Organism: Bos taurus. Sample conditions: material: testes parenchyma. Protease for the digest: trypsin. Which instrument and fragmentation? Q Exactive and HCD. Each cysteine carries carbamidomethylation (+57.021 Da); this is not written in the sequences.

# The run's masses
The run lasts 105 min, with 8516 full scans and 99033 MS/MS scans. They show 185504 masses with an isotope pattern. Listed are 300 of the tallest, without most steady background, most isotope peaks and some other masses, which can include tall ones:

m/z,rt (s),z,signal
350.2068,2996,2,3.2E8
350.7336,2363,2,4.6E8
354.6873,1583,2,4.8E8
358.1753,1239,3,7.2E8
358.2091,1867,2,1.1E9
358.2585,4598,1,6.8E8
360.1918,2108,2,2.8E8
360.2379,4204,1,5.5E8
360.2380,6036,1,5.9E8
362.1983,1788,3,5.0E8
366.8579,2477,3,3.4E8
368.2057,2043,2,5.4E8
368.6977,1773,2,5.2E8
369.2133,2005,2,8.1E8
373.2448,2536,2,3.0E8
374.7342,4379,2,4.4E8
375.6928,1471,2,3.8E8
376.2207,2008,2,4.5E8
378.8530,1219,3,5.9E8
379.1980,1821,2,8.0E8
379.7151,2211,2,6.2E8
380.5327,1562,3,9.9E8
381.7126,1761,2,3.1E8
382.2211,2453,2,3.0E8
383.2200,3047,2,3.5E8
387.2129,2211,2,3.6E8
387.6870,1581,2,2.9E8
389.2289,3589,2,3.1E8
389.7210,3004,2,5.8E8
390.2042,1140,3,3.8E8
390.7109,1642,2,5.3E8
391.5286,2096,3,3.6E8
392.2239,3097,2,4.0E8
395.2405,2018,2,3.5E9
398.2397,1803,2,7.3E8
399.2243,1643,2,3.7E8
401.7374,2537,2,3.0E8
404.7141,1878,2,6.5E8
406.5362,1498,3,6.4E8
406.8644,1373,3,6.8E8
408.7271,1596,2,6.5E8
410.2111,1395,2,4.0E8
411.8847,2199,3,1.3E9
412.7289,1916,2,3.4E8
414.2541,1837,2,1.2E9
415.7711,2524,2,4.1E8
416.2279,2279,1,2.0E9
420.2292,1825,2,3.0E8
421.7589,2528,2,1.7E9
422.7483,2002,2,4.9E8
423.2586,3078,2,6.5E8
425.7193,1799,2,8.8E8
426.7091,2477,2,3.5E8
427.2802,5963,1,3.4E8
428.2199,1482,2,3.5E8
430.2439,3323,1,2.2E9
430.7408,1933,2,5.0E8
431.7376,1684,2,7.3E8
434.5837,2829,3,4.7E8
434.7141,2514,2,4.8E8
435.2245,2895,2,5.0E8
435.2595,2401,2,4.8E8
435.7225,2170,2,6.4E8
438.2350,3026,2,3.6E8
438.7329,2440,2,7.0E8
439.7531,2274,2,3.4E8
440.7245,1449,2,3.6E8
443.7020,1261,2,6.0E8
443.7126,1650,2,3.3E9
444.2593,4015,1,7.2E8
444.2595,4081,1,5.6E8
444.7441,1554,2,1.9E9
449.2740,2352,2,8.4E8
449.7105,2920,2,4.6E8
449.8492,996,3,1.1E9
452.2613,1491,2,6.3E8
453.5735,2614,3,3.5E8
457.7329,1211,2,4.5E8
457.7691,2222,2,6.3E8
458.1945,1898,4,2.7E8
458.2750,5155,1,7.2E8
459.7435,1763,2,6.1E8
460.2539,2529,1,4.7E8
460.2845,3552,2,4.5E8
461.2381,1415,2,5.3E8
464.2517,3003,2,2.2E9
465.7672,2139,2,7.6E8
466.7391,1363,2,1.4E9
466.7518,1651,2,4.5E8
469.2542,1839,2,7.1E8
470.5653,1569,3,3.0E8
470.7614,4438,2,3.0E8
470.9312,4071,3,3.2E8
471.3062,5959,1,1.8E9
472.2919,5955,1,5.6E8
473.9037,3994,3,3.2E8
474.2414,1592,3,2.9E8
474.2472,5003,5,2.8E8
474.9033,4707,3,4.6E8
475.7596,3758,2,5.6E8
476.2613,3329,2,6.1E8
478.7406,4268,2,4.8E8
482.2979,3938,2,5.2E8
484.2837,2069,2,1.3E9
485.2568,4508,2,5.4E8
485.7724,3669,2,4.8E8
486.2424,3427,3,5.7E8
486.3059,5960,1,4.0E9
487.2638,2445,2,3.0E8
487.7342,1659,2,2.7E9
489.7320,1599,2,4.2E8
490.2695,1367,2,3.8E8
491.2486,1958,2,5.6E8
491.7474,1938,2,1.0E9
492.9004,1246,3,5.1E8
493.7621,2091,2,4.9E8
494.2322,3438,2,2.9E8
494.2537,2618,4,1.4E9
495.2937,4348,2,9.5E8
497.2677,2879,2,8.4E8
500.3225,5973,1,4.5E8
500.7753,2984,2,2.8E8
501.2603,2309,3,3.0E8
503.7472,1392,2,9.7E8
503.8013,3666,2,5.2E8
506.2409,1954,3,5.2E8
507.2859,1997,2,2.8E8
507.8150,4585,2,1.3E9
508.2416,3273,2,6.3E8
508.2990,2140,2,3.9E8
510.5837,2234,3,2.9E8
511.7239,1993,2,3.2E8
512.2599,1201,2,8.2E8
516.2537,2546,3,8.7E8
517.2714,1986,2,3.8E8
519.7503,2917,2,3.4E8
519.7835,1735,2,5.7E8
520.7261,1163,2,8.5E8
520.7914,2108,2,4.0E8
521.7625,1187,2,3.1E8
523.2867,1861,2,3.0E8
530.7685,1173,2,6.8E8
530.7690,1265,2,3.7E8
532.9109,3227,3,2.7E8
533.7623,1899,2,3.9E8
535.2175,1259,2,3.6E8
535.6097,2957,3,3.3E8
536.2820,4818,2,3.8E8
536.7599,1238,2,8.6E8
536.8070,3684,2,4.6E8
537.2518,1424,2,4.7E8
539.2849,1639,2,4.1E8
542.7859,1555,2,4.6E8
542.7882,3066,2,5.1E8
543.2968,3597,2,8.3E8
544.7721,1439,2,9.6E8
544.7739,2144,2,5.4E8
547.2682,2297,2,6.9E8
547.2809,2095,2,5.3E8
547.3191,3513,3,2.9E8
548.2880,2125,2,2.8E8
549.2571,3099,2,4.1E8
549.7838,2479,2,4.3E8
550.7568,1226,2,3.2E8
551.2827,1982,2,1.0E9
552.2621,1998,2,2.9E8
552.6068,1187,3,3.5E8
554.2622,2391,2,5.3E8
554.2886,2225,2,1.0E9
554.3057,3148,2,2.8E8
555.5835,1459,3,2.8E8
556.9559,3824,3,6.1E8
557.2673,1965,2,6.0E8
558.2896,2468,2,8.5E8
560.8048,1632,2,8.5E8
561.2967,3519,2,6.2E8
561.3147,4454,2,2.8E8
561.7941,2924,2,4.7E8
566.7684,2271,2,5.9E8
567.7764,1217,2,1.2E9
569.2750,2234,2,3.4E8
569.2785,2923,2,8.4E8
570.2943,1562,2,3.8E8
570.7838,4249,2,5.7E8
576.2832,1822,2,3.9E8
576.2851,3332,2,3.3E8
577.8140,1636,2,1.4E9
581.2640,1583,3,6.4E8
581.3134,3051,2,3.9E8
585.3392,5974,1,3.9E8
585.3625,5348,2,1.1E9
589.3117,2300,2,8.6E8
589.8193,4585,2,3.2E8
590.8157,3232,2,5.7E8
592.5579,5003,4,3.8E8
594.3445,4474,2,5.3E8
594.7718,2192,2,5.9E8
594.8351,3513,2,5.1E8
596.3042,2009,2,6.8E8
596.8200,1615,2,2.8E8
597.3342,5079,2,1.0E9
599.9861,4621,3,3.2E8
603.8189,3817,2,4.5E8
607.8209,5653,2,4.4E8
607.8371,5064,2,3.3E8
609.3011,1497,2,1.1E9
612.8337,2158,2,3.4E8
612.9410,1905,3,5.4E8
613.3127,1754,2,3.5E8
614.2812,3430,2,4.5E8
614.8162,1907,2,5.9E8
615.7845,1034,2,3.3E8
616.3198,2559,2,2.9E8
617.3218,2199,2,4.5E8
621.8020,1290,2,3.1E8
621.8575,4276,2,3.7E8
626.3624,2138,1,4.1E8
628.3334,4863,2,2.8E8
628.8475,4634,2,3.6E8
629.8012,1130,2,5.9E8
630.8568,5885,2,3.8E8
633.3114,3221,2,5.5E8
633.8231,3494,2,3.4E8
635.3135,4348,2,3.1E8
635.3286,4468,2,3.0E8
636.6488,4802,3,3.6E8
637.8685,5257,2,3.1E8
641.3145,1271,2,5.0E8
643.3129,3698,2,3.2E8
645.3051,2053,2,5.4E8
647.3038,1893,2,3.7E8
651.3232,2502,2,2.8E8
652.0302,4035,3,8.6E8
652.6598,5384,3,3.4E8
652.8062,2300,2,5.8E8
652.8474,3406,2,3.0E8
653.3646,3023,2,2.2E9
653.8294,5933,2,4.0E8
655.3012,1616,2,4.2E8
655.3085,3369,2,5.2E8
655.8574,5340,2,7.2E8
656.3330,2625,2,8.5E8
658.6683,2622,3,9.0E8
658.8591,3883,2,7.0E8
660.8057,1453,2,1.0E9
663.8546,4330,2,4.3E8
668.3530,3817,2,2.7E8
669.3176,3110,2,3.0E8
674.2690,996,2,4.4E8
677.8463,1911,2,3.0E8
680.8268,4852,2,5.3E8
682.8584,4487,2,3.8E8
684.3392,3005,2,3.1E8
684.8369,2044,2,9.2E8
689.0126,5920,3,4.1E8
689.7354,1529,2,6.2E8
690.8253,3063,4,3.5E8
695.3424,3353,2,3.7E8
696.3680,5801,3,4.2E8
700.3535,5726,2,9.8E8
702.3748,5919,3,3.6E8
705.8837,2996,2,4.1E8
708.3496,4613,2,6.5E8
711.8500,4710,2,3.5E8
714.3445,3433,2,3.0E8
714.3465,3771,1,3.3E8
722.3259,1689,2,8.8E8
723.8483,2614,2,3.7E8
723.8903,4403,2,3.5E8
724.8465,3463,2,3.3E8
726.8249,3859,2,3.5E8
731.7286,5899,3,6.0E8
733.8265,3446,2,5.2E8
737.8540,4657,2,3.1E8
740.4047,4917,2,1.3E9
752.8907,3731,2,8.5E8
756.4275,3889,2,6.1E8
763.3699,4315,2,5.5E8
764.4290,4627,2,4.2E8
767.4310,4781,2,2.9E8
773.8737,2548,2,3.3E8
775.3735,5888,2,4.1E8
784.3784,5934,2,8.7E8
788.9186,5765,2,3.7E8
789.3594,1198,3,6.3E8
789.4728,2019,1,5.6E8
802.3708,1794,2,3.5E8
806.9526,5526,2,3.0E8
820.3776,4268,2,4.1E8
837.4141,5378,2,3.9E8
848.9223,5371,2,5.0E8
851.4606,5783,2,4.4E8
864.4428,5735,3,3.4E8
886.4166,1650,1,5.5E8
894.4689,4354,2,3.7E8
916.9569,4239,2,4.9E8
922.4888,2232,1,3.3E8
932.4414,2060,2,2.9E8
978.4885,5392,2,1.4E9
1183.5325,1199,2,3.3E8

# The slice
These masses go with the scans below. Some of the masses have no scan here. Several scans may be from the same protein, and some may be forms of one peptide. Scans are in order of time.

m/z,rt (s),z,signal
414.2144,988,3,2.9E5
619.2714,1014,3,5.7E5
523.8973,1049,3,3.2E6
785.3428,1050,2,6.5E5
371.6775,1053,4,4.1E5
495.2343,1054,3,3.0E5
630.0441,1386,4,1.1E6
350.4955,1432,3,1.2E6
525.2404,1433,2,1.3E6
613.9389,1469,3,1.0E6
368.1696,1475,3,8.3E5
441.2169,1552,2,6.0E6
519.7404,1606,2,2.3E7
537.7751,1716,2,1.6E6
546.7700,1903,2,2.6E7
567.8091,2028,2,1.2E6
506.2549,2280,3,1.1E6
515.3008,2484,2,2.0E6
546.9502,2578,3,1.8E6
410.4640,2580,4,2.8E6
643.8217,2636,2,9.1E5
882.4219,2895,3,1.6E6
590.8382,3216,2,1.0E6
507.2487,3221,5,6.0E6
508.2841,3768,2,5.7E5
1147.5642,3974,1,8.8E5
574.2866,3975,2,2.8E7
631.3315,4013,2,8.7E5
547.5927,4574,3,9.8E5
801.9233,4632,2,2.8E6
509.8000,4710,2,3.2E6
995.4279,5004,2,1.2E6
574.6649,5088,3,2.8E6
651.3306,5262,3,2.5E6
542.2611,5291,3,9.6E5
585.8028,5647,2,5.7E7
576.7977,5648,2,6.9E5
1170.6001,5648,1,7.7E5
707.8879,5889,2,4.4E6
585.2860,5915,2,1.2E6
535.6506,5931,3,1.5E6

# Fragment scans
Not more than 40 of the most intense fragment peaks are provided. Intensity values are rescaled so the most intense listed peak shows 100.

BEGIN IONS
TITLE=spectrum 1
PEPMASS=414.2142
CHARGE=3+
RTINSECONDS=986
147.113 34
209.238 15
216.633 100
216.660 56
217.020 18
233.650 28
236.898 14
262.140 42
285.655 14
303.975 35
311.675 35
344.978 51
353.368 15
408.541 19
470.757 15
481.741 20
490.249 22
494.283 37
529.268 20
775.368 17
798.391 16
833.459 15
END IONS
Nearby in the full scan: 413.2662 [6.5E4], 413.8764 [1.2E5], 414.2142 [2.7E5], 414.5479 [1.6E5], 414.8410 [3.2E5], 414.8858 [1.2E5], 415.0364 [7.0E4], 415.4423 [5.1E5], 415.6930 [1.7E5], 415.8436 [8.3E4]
What each peak is:
147.113  y1
262.140  y2
311.675  b5++
408.541  precursor-NH3+++
481.741  b8-NH3++
490.249  b8++
494.283  b4
Peptide call: TRVHQLEDDK (prob. 0.90)

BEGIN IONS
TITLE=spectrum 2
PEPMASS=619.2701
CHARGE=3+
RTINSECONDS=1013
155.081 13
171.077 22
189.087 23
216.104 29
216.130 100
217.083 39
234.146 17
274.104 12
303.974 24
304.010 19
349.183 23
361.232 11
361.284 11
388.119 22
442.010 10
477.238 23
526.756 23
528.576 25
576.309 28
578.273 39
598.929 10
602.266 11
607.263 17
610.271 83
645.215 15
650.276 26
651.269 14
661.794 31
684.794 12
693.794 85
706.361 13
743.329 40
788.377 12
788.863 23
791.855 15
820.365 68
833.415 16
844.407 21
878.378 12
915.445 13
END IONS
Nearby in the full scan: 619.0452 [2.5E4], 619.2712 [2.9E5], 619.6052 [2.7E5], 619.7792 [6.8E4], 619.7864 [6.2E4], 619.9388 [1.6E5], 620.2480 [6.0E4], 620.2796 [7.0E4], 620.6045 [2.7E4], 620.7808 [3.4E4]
What each peak is:
189.087  a2
217.083  b2
234.146  y2
274.104  b3
477.238  y4
650.276  y11++
661.794  y12-CH4SO++
684.794  y12-H2O++
693.794  y12++
743.329  y13++
791.855  y14++
820.365  y15++
Peptide call: TDGPVSSEM[Oxidation]ESSRNESK (prob. 0.90)

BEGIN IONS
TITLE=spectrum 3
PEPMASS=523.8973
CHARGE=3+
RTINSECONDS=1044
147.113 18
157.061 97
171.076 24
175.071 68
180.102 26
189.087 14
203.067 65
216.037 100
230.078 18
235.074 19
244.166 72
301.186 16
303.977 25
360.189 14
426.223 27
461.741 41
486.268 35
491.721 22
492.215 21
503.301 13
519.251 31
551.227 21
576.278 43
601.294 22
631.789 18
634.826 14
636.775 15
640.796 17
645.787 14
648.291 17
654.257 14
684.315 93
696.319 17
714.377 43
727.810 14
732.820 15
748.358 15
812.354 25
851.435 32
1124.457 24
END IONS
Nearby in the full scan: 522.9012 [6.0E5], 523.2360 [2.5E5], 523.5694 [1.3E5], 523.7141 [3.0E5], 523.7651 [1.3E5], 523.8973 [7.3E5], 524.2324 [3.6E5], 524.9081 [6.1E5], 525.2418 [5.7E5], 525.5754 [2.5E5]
What each peak is:
147.113  y1
175.071  a2
203.067  b2
230.078  int(ND)
244.166  y2
426.223  y7++
461.741  y8++
486.268  y4
519.251  y9++
576.278  y10++
601.294  y5
631.789  y11-H2O++
640.796  y11++
684.315  y12++
714.377  y6
732.820  y13-H2O++
851.435  y7
Peptide call: SDSENDAHLDNQPK (prob. 0.99)

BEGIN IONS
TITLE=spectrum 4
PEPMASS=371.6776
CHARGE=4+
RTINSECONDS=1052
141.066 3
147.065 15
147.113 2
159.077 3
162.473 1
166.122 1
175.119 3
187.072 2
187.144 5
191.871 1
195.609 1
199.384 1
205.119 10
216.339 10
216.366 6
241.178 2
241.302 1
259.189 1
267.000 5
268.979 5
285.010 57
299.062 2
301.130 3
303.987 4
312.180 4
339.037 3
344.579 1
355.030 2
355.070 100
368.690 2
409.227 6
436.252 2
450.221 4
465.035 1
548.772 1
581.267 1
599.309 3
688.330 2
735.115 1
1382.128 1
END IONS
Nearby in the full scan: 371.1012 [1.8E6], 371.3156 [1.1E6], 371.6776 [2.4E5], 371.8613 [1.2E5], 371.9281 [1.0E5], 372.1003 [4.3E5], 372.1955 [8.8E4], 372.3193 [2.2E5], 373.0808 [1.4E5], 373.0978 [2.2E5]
What each peak is:
159.077  a2
175.119  y1
187.072  b2
205.119  y3++
312.180  y2
409.227  y3
548.772  y9++
Peptide call: GESNSDRLTDPHR (prob. 0.90)

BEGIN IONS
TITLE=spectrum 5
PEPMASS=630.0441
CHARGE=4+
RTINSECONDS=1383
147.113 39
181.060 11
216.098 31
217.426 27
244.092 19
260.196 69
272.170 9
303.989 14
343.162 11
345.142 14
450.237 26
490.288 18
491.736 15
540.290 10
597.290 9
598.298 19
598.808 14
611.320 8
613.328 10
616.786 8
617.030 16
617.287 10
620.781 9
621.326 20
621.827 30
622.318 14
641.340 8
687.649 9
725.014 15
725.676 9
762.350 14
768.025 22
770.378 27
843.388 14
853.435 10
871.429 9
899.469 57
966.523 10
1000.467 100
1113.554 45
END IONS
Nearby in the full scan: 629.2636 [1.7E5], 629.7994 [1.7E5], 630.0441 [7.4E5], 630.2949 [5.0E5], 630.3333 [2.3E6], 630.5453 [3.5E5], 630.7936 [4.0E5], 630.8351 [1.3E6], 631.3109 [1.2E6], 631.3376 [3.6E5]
What each peak is:
147.113  y1
216.098  b2
345.142  b3
540.290  y4
611.320  y5
725.014  y18+++
768.025  y19+++
853.435  y7
966.523  y8
Peptide call: SQEIDNHQHEM[Oxidation]SVLQNAHQQK (prob. 0.90)

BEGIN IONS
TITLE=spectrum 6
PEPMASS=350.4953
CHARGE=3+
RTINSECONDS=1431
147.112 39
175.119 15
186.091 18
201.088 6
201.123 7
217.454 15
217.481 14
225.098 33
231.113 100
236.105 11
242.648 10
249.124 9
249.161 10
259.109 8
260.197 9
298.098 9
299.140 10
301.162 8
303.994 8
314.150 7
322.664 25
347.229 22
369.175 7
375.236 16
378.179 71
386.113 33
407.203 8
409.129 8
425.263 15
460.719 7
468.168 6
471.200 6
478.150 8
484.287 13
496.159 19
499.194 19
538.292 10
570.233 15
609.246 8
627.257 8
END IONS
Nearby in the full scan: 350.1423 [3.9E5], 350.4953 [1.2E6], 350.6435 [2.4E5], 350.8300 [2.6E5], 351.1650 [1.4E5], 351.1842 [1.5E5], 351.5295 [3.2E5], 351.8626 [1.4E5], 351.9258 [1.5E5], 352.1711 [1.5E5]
What each peak is:
147.112  y1
242.648  y4++
249.124  a2
259.109  b2-H2O
260.197  y2
314.150  y5-NH3++
322.664  y5++
347.229  y3
378.179  y6-H2O++
460.719  y7++
484.287  y4
Peptide call: EFECHSLK (prob. 0.99)

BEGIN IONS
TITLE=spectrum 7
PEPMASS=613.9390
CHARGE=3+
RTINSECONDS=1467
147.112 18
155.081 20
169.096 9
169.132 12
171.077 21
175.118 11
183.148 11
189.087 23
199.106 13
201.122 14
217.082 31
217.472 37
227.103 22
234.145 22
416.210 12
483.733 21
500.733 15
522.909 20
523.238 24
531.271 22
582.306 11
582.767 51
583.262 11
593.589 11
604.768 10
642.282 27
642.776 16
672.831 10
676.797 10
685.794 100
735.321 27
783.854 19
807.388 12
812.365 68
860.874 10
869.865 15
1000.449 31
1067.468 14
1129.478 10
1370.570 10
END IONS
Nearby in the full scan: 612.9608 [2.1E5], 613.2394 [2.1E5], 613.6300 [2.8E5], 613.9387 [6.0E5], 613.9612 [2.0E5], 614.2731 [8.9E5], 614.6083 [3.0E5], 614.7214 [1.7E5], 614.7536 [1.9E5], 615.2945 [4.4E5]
Against scan 2, the neutral mass is about 15.99 Da lighter. Shared peaks include that scan's b2 and y2. Shifted by that mass, divided by the ion's charge: that scan's y11++ to 642.282, y12++ to 685.794, y13++ to 735.321, y14++ to 783.854, y15++ to 812.365.
What each peak is:
147.112  y1
155.081  int(GP)
189.087  a2
217.082  b2
234.145  y2
642.282  y11++
676.797  y12-H2O++
685.794  y12++
735.321  y13++
783.854  y14++
807.388  y7
812.365  y15++
860.874  y16-H2O++
869.865  y16++
1067.468  y9
1370.570  y12
Peptide call: TDGPVSSEMESSRNESK (prob. 0.99)

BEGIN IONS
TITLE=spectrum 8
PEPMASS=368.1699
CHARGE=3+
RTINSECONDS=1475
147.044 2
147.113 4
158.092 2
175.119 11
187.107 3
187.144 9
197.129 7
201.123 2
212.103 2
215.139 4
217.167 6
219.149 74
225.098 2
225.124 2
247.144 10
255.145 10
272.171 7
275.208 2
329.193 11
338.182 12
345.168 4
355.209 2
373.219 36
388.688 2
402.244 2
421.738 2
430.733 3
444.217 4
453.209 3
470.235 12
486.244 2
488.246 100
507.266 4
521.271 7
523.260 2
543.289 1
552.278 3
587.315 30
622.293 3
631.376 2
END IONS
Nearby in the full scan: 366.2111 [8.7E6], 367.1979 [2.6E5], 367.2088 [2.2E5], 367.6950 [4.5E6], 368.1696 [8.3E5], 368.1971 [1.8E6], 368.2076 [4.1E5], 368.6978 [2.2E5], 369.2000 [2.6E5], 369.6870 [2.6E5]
What each peak is:
158.092  y1-NH3
175.119  y1
338.182  y2
345.168  y5++
388.688  y6++
453.209  y3
552.278  y4
Peptide call: YYSHVDYR (prob. 0.90)

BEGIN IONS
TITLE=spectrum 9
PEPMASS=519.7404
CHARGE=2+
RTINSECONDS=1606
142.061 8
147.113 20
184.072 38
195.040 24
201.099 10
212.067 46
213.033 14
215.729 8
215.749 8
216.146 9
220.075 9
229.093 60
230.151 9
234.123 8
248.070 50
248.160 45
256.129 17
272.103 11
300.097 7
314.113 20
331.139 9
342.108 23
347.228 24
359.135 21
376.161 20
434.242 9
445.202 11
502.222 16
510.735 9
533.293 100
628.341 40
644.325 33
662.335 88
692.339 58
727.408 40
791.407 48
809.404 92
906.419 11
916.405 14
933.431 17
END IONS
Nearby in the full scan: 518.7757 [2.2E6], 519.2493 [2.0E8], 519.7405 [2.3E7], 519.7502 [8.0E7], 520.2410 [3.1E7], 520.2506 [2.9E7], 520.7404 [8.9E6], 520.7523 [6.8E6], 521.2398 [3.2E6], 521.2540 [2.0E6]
What each peak is:
220.075  a2
248.070  b2
510.735  precursor-H2O++
628.341  y6-CH4SO
692.339  y6
727.408  y7-CH4SO
791.407  y7
933.431  y8-H2O
Peptide call: SCVGEM[Oxidation]LAR (prob. 0.90)

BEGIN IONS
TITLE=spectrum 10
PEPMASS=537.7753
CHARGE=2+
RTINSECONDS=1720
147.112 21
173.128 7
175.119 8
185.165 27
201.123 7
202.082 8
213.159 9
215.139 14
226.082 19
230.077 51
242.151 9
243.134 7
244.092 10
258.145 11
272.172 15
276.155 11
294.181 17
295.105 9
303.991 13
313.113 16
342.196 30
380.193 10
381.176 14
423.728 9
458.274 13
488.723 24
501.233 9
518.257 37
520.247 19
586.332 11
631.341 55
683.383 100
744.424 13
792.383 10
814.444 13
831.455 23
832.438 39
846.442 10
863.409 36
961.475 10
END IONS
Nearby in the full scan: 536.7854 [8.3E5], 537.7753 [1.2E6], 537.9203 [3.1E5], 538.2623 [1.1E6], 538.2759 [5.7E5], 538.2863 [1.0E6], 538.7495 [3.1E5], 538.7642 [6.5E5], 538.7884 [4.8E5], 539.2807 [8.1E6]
What each peak is:
147.112  y1
226.082  b2-H2O
244.092  b2
258.145  y2-H2O
276.155  y2
313.113  b3-H2O
501.233  y4-NH3
518.257  y4
631.341  y5
744.424  y6
831.455  y7
Peptide call: ENSLLNQEK (prob. 0.99)
Probable second peptide in the scan: DNYPQSVPR/2 at m/z 538.26, with y1 175.119, b2 230.077, y2 272.172, y4 458.274, y5 586.332, y6 683.383, y7 846.442

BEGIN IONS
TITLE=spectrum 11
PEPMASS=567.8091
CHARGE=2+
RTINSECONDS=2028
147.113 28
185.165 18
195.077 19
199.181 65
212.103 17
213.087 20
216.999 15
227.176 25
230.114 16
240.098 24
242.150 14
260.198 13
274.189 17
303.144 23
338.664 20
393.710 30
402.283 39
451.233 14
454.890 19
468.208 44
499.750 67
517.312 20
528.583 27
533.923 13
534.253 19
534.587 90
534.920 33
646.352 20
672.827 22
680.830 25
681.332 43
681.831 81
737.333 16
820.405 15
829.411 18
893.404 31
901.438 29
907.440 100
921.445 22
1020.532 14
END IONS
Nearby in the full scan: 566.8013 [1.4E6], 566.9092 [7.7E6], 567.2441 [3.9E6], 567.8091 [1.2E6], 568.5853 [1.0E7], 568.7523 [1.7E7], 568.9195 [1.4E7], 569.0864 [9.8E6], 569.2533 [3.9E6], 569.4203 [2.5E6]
What each peak is:
147.113  y1
199.181  a2
227.176  b2
820.405  y7
907.440  y8
1020.532  y9
Peptide call: ILSSSLEEQK selected as M+1 (prob. 0.99)

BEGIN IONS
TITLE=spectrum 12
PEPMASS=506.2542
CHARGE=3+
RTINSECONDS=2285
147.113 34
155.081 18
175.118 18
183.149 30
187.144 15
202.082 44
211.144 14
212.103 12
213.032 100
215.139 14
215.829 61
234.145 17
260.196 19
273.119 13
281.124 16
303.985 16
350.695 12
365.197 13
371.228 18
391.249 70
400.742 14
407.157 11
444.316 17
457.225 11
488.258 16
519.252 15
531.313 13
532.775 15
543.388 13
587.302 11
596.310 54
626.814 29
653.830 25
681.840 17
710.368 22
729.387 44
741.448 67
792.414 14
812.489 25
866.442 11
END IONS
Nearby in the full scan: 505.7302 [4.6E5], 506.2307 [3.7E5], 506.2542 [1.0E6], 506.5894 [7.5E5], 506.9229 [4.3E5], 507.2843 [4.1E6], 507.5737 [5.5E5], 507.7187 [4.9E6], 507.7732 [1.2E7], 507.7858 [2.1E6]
What each peak is:
155.081  b2
175.118  y1
212.103  b3
365.197  y6++
519.252  y4
587.302  y10-H2O++
596.310  y10++
681.840  y12++
729.387  y6
866.442  y7
Peptide call: GPGNPLDHPITNER (prob. 0.99)

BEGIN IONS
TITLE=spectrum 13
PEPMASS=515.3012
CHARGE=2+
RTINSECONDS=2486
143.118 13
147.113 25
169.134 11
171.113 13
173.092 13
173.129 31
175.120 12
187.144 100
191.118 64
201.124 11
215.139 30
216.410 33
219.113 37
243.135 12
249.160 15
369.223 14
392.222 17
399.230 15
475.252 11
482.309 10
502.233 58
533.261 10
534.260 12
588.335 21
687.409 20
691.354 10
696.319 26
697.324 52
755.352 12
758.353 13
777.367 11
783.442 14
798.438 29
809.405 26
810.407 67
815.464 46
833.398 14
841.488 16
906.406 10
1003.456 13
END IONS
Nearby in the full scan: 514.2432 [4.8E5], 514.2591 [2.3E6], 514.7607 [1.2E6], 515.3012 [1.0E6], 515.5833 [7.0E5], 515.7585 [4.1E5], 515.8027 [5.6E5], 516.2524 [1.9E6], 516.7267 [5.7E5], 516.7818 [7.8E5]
What each peak is:
147.113  y1
187.144  a2
215.139  b2
399.230  y7-H2O++
475.252  y4
588.335  y5
687.409  y6
798.438  y7-NH3
815.464  y7
Peptide call: TIQVLQAEK (prob. 0.99)

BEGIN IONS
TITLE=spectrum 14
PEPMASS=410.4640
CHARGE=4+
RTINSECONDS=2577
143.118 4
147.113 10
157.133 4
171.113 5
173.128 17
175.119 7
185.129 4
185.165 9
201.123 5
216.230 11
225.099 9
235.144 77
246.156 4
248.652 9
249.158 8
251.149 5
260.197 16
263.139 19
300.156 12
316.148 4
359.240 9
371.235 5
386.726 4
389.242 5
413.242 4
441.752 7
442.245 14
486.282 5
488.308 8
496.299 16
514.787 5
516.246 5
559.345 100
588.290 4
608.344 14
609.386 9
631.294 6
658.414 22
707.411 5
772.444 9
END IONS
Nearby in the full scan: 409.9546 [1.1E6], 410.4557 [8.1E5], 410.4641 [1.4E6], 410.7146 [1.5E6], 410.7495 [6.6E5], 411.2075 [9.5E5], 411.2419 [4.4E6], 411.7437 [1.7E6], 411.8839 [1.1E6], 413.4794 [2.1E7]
What each peak is:
173.128  a2
175.119  y1
201.123  b2
246.156  y2
248.652  y4++
359.240  y3
386.726  y6++
442.245  y7-NH3++
496.299  y4
514.787  y9++
609.386  y5
772.444  y6
Peptide call: LSHDGTGAQYLHLAR (prob. 0.99)

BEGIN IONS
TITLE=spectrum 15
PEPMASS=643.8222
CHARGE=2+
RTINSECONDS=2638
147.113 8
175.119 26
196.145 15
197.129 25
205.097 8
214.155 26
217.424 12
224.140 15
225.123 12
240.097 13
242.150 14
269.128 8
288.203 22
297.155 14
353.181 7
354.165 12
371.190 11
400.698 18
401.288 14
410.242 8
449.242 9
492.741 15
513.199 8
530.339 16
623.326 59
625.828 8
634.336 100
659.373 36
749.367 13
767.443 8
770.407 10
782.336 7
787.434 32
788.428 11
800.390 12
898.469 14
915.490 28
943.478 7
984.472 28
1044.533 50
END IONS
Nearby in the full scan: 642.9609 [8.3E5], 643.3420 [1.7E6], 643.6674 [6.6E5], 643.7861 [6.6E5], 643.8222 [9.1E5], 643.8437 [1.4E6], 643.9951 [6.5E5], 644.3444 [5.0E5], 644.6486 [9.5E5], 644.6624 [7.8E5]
What each peak is:
147.113  y1
767.443  y6
Peptide call: ENFELQEHIK (prob. 0.60); alternatively something unlisted (prob. 0.40)

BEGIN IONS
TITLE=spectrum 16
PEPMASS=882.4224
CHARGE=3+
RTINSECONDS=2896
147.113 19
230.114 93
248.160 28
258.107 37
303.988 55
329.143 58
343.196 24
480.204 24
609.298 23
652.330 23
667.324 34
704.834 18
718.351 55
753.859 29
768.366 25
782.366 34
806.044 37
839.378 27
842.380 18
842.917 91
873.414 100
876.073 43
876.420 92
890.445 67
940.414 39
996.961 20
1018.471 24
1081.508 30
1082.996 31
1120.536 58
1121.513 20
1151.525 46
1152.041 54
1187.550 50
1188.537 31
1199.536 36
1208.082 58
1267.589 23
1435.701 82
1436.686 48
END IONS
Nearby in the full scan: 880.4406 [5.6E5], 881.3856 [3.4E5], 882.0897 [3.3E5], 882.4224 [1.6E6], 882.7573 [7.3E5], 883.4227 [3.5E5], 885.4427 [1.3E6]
What each peak is:
147.113  y1
230.114  b2
248.160  y2
343.196  b3
609.298  b5
652.330  y5
667.324  b11++
782.366  b13++
839.378  b14++
876.073  precursor-H2O+++
876.420  precursor-NH3+++
940.414  b16++
996.961  b17++
1018.471  y17++
1081.508  y9
1082.996  y18++
1151.525  y19++
1187.550  b10-H2O
1188.537  b10-NH3
1199.536  y20-NH3++
1208.082  y20++
Peptide call: TQLHEERPDVQTENSDIFQETK selected as M+1 (prob. 0.90)

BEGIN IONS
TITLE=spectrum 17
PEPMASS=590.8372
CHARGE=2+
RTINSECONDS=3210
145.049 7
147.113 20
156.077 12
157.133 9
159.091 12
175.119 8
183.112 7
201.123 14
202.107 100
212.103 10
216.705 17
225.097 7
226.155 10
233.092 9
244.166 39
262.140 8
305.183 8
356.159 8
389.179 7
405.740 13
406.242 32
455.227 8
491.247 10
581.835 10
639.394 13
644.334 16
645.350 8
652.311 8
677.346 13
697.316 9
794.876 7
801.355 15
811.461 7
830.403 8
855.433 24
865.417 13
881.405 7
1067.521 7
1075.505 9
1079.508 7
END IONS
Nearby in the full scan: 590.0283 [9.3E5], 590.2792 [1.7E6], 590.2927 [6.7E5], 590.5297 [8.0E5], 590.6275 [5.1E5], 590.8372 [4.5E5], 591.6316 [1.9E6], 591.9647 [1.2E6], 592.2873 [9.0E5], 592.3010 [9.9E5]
What each peak is:
175.119  y1
201.123  a2
581.835  precursor-H2O++
639.394  y5
Peptide call: EVEAIHTILR (prob. 0.60); alternatively something unlisted (prob. 0.40)

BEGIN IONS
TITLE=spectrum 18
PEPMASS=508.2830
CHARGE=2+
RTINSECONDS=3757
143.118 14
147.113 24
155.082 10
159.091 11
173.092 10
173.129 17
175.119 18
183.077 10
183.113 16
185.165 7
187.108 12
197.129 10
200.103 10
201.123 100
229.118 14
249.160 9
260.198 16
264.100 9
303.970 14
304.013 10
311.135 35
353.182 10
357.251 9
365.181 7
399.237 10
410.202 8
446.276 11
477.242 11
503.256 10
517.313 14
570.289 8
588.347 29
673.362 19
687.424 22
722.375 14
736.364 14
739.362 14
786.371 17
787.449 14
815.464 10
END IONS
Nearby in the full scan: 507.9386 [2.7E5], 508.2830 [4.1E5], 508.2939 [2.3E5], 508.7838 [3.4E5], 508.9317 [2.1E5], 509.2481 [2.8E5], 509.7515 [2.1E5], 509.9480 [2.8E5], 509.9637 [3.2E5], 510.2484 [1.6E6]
What each peak is:
147.113  y1
159.091  W immonium
173.092  a2
183.077  b2-H2O
260.198  y2
311.135  b3-H2O
410.202  b4-H2O
446.276  y3
517.313  y4
570.289  b6
588.347  y5
687.424  y6
Peptide call: EAQVAAWLK (prob. 0.99)

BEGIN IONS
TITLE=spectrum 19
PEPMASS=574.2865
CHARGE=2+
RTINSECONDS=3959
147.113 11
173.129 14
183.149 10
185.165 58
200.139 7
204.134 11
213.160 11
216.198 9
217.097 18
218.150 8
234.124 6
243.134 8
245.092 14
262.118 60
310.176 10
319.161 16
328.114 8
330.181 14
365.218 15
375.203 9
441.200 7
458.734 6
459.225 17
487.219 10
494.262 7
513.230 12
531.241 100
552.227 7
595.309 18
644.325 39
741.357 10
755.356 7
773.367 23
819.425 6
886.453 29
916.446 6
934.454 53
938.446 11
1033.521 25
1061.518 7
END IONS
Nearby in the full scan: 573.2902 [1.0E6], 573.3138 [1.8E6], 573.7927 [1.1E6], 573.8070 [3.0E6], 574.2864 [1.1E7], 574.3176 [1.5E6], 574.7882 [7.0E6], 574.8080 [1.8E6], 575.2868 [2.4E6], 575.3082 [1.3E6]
What each peak is:
147.113  y1
204.134  y2
234.124  a2
243.134  int(LE)
245.092  b2-NH3
262.118  b2
319.161  y3
328.114  int(PDD)
375.203  b3
441.200  int(IPDD)
487.219  b4-NH3
513.230  y5-H2O
531.241  y5
644.325  y6
755.356  y7-H2O
773.367  y7
886.453  y8
Peptide call: FNLEIPDDGK (prob. 0.99)

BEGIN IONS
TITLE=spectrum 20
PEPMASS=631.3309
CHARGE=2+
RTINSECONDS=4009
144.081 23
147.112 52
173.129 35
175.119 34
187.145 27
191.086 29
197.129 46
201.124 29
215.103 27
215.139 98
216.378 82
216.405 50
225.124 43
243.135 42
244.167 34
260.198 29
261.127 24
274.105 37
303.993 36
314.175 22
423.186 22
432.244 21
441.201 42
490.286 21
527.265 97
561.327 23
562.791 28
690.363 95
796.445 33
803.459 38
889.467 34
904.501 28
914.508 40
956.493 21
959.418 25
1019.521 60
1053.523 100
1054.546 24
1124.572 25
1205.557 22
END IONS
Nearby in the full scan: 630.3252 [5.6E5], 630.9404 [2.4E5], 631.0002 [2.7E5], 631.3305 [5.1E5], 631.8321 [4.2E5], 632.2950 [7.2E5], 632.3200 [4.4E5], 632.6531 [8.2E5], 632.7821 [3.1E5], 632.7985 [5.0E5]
What each peak is:
147.112  y1
215.139  a2
225.124  b2-H2O
243.135  b2
441.201  b4-H2O
490.286  y4
561.327  y5
690.363  y6
803.459  y7
904.501  y8
1019.521  y9
Peptide call: ELDTIEAELTK (prob. 0.98)

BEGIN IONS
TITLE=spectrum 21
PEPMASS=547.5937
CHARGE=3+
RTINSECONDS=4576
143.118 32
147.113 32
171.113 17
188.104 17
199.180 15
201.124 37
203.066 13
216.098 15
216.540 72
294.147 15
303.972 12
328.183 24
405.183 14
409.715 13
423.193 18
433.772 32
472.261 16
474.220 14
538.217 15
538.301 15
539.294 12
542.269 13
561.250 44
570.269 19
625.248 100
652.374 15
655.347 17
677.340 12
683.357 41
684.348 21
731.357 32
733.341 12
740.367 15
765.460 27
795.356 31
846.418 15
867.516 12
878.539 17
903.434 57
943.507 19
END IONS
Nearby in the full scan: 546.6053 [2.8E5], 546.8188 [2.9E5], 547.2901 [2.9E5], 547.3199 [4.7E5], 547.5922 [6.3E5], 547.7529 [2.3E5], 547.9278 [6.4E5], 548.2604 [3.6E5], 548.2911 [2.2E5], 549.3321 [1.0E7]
What each peak is:
143.118  a2
147.113  y1
171.113  b2
201.124  int(LS)
203.066  int(SD)
294.147  y2
405.183  b4-H2O
423.193  b4
474.220  y4-CH4SO
538.217  y4
542.269  a5
561.250  y5-CH4SO
570.269  b5
625.248  y5
683.357  b6
731.357  y7-CH4SO
795.356  y7
846.418  b7
903.434  b8
Peptide call: GLDHFLYGLSDEM[Oxidation]K (prob. 0.99)

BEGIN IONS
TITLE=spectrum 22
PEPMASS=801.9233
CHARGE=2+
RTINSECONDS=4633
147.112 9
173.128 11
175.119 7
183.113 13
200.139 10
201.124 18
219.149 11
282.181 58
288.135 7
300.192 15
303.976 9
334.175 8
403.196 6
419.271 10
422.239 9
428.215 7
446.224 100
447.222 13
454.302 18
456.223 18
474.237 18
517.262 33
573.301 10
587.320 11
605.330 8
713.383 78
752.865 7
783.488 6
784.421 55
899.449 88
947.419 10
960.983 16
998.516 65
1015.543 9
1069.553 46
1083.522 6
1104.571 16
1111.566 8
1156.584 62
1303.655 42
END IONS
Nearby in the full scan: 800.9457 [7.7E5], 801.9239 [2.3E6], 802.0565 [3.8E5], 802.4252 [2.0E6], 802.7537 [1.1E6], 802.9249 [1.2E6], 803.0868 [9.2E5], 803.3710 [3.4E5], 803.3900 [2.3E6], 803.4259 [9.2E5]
What each peak is:
147.112  y1
173.128  a2
183.113  b2-H2O
201.124  b2
282.181  b3-H2O
300.192  b3
334.175  int(SVF)
428.215  y4-H2O
446.224  y4
517.262  y5
587.320  b6-H2O
605.330  b6
713.383  y7
784.421  y8
899.449  y9
998.516  y10
1069.553  y11
1156.584  y12
1303.655  y13
Peptide call: LSVFSAVDAPVAPSDK (prob. 0.99)

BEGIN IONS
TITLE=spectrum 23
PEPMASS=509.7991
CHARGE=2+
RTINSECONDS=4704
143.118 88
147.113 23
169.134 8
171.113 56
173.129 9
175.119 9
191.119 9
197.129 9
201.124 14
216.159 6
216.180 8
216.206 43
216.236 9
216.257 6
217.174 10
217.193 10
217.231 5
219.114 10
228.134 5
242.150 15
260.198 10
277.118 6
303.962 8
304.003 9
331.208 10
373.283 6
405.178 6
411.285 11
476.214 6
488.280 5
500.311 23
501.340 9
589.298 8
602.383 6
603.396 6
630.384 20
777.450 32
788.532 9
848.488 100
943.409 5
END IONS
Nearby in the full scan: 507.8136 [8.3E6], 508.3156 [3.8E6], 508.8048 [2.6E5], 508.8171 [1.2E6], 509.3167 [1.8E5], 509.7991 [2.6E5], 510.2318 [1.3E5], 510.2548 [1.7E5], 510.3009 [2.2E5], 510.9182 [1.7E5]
What each peak is:
143.118  a2
147.113  y1
171.113  b2
191.119  int(AF-CO)
219.114  int(AF)
242.150  b3
260.198  y2
277.118  int(FE)
373.283  y3
405.178  int(FEQ)
476.214  int(AFEQ)
501.340  y4
630.384  y5
777.450  y6
848.488  y7
Peptide call: AVAFEQLLK (prob. 0.99)

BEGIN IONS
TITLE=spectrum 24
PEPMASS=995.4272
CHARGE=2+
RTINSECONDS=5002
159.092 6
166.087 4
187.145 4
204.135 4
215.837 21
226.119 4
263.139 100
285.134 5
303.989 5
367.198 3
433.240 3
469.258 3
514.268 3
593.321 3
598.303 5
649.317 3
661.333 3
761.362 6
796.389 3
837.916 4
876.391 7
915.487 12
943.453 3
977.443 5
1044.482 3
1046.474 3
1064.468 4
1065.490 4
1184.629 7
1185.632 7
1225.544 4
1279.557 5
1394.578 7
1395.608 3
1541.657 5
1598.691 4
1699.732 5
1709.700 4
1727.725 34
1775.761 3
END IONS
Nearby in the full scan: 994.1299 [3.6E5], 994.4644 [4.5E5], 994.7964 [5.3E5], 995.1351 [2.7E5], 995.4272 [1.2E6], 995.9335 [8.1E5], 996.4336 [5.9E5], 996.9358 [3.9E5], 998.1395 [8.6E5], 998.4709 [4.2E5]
What each peak is:
166.087  y1
263.139  y2
285.134  b2
469.258  b4
598.303  b5
761.362  b6
876.391  b7
977.443  b8
1046.474  b9-H2O
1064.468  b9
1279.557  b11
1394.578  b12
1541.657  b13
1598.691  b14
1699.732  a15
1709.700  b15-H2O
1727.725  b15
Peptide call: HFIAEYDTSSQDFGEPF (prob. 0.99)

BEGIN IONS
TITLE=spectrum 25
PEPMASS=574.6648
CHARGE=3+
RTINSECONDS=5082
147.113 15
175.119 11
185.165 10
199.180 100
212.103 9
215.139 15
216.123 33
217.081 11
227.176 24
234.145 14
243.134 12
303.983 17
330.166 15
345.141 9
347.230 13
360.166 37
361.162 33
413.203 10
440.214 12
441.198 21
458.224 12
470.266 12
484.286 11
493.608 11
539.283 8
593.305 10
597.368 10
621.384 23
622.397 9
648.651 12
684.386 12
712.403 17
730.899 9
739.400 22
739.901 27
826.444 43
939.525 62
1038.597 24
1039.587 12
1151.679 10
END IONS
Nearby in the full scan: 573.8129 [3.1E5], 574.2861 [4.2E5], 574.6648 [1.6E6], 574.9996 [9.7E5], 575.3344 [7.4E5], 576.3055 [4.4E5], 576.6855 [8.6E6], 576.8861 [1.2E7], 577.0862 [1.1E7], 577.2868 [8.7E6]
What each peak is:
147.113  y1
199.180  a2
215.139  int(EL-CO)
217.081  int(SE)
227.176  b2
234.145  y2
243.134  int(EL)
330.166  int(SEL)
345.141  int(QSE)
347.230  y3
458.224  int(IQSE)
470.266  y8++
484.286  y4
597.368  y5
684.386  b6
712.403  y6
739.400  y13-H2O++
739.901  y13-NH3++
826.444  y7
939.525  y8
1038.597  y9
1151.679  y10
Peptide call: LIQSELVLNDLHLSK (prob. 0.99)

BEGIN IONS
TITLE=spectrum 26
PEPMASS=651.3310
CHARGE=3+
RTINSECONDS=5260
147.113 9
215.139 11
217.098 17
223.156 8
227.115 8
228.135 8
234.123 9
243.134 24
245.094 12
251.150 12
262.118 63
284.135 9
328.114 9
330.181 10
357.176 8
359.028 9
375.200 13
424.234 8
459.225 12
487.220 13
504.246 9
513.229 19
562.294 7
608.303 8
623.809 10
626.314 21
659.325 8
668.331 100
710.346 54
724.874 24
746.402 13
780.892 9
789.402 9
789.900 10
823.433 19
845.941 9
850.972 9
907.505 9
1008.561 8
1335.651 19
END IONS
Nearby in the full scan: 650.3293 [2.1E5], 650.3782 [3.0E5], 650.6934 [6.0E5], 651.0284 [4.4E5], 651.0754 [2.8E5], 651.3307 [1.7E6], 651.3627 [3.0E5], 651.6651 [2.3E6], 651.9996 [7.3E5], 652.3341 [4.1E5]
Relative to scan 19, this peptide measures about 804.41 Da heavier. Shared peaks include that scan's b2 and b3. Shifted by that mass: scan 19's y2 to 1008.561 (y10 here), y5 to 1335.651 (y13 here).
What each peak is:
215.139  int(LE-CO)
227.115  y2
228.135  int(NL)
234.123  a2
243.134  int(LE)
245.094  b2-NH3
262.118  b2
284.135  y3
328.114  int(PDD)
357.176  int(NLE)
375.200  b3
487.220  b4-NH3
504.246  b4
513.229  int(PDDGK)
562.294  y11++
626.314  int(PDDGKL)
659.325  y13-H2O++
668.331  y13++
710.346  y7
724.874  y14++
780.892  y15-NH3++
789.402  y15++
789.900  y15++ 13C
823.433  y8
845.941  y16++
1008.561  y10
1335.651  y13
Peptide call: FNLEIPDDGKLPSLEGHA (prob. 0.99)

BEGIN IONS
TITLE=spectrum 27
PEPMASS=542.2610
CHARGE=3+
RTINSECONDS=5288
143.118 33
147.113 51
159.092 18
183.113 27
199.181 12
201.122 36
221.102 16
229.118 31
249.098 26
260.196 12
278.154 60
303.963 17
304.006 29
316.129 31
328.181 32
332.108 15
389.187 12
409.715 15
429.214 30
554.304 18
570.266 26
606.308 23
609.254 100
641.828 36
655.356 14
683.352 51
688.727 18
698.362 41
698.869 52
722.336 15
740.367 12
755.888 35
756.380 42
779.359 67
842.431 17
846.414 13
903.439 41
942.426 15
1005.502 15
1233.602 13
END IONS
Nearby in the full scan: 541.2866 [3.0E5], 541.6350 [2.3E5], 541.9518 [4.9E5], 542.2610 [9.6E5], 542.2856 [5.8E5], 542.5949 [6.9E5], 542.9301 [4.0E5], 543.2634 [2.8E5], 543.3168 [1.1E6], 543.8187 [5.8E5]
Against scan 21, the neutral mass is about 16.00 Da lighter. The peaks in common include scan 21's b5, b6, b7, b8 and y1. Moved by the same mass: that scan's y2 to 278.154, y5 to 609.254, y7 to 779.359.
What each peak is:
143.118  a2
147.113  y1
183.113  int(LS-H2O)
201.122  int(LS)
229.118  int(LD)
278.154  y2
332.108  int(SDE)
389.187  y3-H2O
570.266  b5
609.254  y5
655.356  a6
683.352  b6
722.336  y6
779.359  y7
846.414  b7
903.439  b8
942.426  y8
Peptide call: GLDHFLYGLSDEMK (prob. 0.99)

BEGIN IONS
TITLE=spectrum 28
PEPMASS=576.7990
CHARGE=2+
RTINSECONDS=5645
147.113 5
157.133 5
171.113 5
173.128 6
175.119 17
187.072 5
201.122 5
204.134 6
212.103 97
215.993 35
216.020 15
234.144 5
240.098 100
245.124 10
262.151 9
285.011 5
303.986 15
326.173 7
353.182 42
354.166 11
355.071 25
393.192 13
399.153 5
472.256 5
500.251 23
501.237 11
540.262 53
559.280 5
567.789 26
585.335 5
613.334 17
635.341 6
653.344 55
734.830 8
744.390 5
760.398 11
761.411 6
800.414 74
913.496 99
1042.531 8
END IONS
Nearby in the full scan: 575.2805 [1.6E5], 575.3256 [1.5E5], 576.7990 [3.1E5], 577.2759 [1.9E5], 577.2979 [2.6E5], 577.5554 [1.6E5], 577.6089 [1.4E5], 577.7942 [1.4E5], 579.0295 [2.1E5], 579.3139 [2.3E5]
What each peak is:
175.119  y1
212.103  a2
240.098  b2
245.124  y2-NH3
262.151  y2
353.182  b3
393.192  y3
472.256  a4
500.251  b4
540.262  y4
567.789  precursor-H2O++
585.335  a5
613.334  b5
653.344  y5
760.398  b6
800.414  y6
913.496  y7
Peptide call: QE[Dehydrated]LFLFMSR (prob. 0.85); alternatively something unlisted (prob. 0.15)

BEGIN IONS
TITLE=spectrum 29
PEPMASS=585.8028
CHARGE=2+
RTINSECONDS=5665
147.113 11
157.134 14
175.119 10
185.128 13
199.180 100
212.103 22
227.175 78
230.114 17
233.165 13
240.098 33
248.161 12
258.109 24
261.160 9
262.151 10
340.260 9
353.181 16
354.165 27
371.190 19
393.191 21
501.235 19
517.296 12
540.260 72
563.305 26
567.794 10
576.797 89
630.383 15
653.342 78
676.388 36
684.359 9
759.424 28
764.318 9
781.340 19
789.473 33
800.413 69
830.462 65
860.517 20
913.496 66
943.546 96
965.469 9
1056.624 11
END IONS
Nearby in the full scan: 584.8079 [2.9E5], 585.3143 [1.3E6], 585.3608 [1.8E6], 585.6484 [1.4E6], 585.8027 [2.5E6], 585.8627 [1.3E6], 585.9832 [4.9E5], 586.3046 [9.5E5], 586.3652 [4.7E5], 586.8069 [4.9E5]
Against scan 28, the neutral mass is about 18.01 Da heavier. Shared peaks include that scan's y1, y2, y3, y4, y5, y6 and y7. Moved by the same mass: scan 28's b2 to 258.109, b3 to 371.190.
What each peak is:
175.119  y1
230.114  a2
233.165  int(LF-CO)
240.098  b2-H2O
258.109  b2
261.160  int(LF)
262.151  y2
353.181  b3-H2O
354.165  b3-NH3
371.190  b3
393.191  y3
501.235  b4-NH3
540.260  y4
576.797  precursor-H2O++
653.342  y5
800.413  y6
913.496  y7
Peptide call: QELFLFMSR (prob. 0.99)
Probable second peptide in the scan: ILLAELEQLK/2 at m/z 585.36, with y1 147.113, b2 227.175, b3 340.260, y4 517.296, y5 630.383, y6 759.424, y7 830.462, y8 943.546, y9 1056.624

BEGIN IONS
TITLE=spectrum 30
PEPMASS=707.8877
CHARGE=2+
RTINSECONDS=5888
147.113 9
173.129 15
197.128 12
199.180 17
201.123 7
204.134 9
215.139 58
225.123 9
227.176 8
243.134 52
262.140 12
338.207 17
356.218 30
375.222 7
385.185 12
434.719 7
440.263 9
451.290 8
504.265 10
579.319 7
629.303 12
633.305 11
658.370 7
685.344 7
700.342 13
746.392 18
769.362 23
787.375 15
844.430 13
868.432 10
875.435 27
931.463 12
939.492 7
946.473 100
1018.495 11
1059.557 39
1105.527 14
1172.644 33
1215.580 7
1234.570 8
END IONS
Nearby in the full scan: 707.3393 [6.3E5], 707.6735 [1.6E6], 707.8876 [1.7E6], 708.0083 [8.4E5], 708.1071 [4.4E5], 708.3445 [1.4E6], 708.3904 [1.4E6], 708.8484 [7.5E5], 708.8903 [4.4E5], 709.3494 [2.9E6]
What each peak is:
147.113  y1
199.180  int(IL-CO)
215.139  a2
225.123  b2-H2O
227.176  int(IL)
243.134  b2
262.140  y2
338.207  b3-H2O
356.218  b3
375.222  y3
451.290  b4-H2O
504.265  y4
633.305  y5
746.392  y6
875.435  y7
946.473  y8
1059.557  y9
1172.644  y10
Peptide call: EILIAELEELDK (prob. 0.99)
Probable second peptide in the scan: HTFSGVASVESSSGEAFHVGK/3 at m/z 707.34, with y2 204.134, y4 440.263, b6 629.303, y6 658.370, b7 700.342, b8 787.375, y8 844.430, y9 931.463, y10 1018.495, y11 1105.527, y12 1234.570

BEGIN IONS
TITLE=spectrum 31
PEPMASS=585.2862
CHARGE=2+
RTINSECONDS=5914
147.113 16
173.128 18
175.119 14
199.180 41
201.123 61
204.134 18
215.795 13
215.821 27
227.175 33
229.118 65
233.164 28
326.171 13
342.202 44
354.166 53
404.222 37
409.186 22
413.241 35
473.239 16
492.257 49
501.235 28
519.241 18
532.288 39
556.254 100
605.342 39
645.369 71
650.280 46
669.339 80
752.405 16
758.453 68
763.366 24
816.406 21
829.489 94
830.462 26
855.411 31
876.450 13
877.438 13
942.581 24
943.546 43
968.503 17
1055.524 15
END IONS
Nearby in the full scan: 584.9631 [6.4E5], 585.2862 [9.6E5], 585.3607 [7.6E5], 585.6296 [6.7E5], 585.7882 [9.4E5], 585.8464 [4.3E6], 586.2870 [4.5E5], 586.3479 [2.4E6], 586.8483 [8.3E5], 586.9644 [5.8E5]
What each peak is:
175.119  y1
326.171  a3
354.166  b3
409.186  y3
473.239  a4
492.257  y4-CH4SO
501.235  b4
556.254  y4
605.342  y5-CH4SO
669.339  y5
752.405  y6-CH4SO
816.406  y6
Peptide call: [Gln->pyro-Glu]-QELFLFM[Oxidation]SR (prob. 0.99)
Probable second peptide in the scan: DLLALLQGTAR/2 at m/z 585.85, with b2 229.118, b3 342.202, y4 404.222, b4 413.241, y6 645.369, y7 758.453, y8 829.489

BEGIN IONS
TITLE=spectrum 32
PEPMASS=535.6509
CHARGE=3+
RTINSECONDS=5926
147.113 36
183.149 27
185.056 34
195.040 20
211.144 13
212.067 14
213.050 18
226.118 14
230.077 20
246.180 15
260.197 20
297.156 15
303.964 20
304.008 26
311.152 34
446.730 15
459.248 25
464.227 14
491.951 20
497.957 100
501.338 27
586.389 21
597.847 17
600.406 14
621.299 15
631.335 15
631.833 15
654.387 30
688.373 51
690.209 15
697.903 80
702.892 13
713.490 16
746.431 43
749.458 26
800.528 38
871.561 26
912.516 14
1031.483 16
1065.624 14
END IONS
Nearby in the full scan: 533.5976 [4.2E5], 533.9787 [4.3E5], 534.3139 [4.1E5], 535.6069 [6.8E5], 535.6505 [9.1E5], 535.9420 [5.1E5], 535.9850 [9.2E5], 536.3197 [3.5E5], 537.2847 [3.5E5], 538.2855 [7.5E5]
What each peak is:
147.113  y1
183.149  a2
211.144  b2
260.197  y2
446.730  b9++
497.957  y14+++
501.338  y4
597.847  y11++
600.406  y5
621.299  int(PSLEGH)
654.387  y12++
697.903  y13++
713.490  y6
746.431  y14++
800.528  y7
871.561  y8
Peptide call: LPSLEGHASLVLQIK (prob. 0.99)

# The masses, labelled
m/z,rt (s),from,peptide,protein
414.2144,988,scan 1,TRVHQLEDDK,TRIP11
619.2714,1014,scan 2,TDGPVSSEM[Oxidation]ESSRNESK,MIA2
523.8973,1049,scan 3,SDSENDAHLDNQPK,MIA2
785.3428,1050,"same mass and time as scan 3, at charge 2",SDSENDAHLDNQPK,MIA2
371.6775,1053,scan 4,GESNSDRLTDPHR,MIA2
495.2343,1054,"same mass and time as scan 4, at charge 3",GESNSDRLTDPHR,MIA2
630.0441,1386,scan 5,SQEIDNHQHEM[Oxidation]SVLQNAHQQK,TRIP11
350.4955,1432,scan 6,EFECHSLK,TRIP11
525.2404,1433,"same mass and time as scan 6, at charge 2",EFECHSLK,TRIP11
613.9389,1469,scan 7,TDGPVSSEMESSRNESK,MIA2
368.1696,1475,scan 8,YYSHVDYR,PPHLN1
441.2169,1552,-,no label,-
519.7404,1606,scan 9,SCVGEM[Oxidation]LAR,CYP17A1
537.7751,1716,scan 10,ENSLLNQEK,TRIP11
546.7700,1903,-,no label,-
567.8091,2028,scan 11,ILSSSLEEQK selected as M+1,TRIP11
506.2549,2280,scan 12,GPGNPLDHPITNER,MIA2
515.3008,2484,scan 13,TIQVLQAEK,TRIP11
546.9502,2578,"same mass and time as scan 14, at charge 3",LSHDGTGAQYLHLAR,PITRM1
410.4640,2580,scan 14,LSHDGTGAQYLHLAR,PITRM1
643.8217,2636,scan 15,ENFELQEHIK (uncertain),"TRIP11, if the peptide is right"
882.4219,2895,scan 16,TQLHEERPDVQTENSDIFQETK selected as M+1,TRIP11
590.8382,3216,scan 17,EVEAIHTILR (uncertain),"TRIP11, if the peptide is right"
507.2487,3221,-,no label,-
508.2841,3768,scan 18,EAQVAAWLK,HAUS1
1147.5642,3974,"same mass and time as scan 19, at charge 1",FNLEIPDDGK,CYP17A1
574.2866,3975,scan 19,FNLEIPDDGK,CYP17A1
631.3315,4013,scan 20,ELDTIEAELTK,HAUS1
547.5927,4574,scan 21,GLDHFLYGLSDEM[Oxidation]K,PITRM1
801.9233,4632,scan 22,LSVFSAVDAPVAPSDK,PITRM1
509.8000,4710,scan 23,AVAFEQLLK,TRIP11
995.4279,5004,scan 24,HFIAEYDTSSQDFGEPF,PPHLN1
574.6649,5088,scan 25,LIQSELVLNDLHLSK,TRIP11
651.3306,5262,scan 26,FNLEIPDDGKLPSLEGHA,CYP17A1
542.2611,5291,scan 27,GLDHFLYGLSDEMK,PITRM1
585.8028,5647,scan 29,QELFLFMSR,CYP17A1
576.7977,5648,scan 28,QE[Dehydrated]LFLFMSR,CYP17A1
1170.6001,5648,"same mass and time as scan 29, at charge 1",QELFLFMSR,CYP17A1
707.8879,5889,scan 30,EILIAELEELDK,TRIP11
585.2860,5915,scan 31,[Gln->pyro-Glu]-QELFLFM[Oxidation]SR,CYP17A1
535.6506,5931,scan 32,LPSLEGHASLVLQIK,CYP17A1

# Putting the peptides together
- Scans 1, 5, 6, 10, 11, 13, 16, 23, 25 and 30: 10 peptides of Thyroid hormone receptor interactor 11 (TRIP11, A0A3Q1MQ84). These scans cover residues 226-246, 293-301, 429-437, 490-501, 540-549, 563-577, 794-803, 976-997, 1493-1500 and 1503-1511 of its 1975 residues. Scans 15 and 17 may belong here too.
- Scans 2, 3, 4, 7 and 12: 4 peptides of Melanoma inhibitory activity protein 2 (MIA2, A0A3Q1LM15). These scans cover residues 911-924, 1175-1201 and 1265-1281 of its 1418 residues.
- Scans 8 and 24: 2 peptides of Periphilin 1 (PPHLN1, F6Q6Z7). These scans cover residues 67-74 and 365-381 of its 381 residues.
- Scans 9, 19, 26, 28, 29, 31 and 32: 5 peptides of Steroid 17-alpha-hydroxylase/17,20 lyase (CYP17A1, P05185). These scans cover residues 441-458 and 463-487 of its 509 residues.
- Scans 14, 21, 22 and 27: 3 peptides of Pitrilysin metalloproteinase 1 (PITRM1, F1MFA3). These scans cover residues 65-79 and 949-978 of its 1031 residues.
- Scans 18 and 20: 2 peptides of HAUS augmin-like complex subunit 1 (HAUS1, Q2TBK4). These scans cover residues 8-16 and 261-271 of its 278 residues.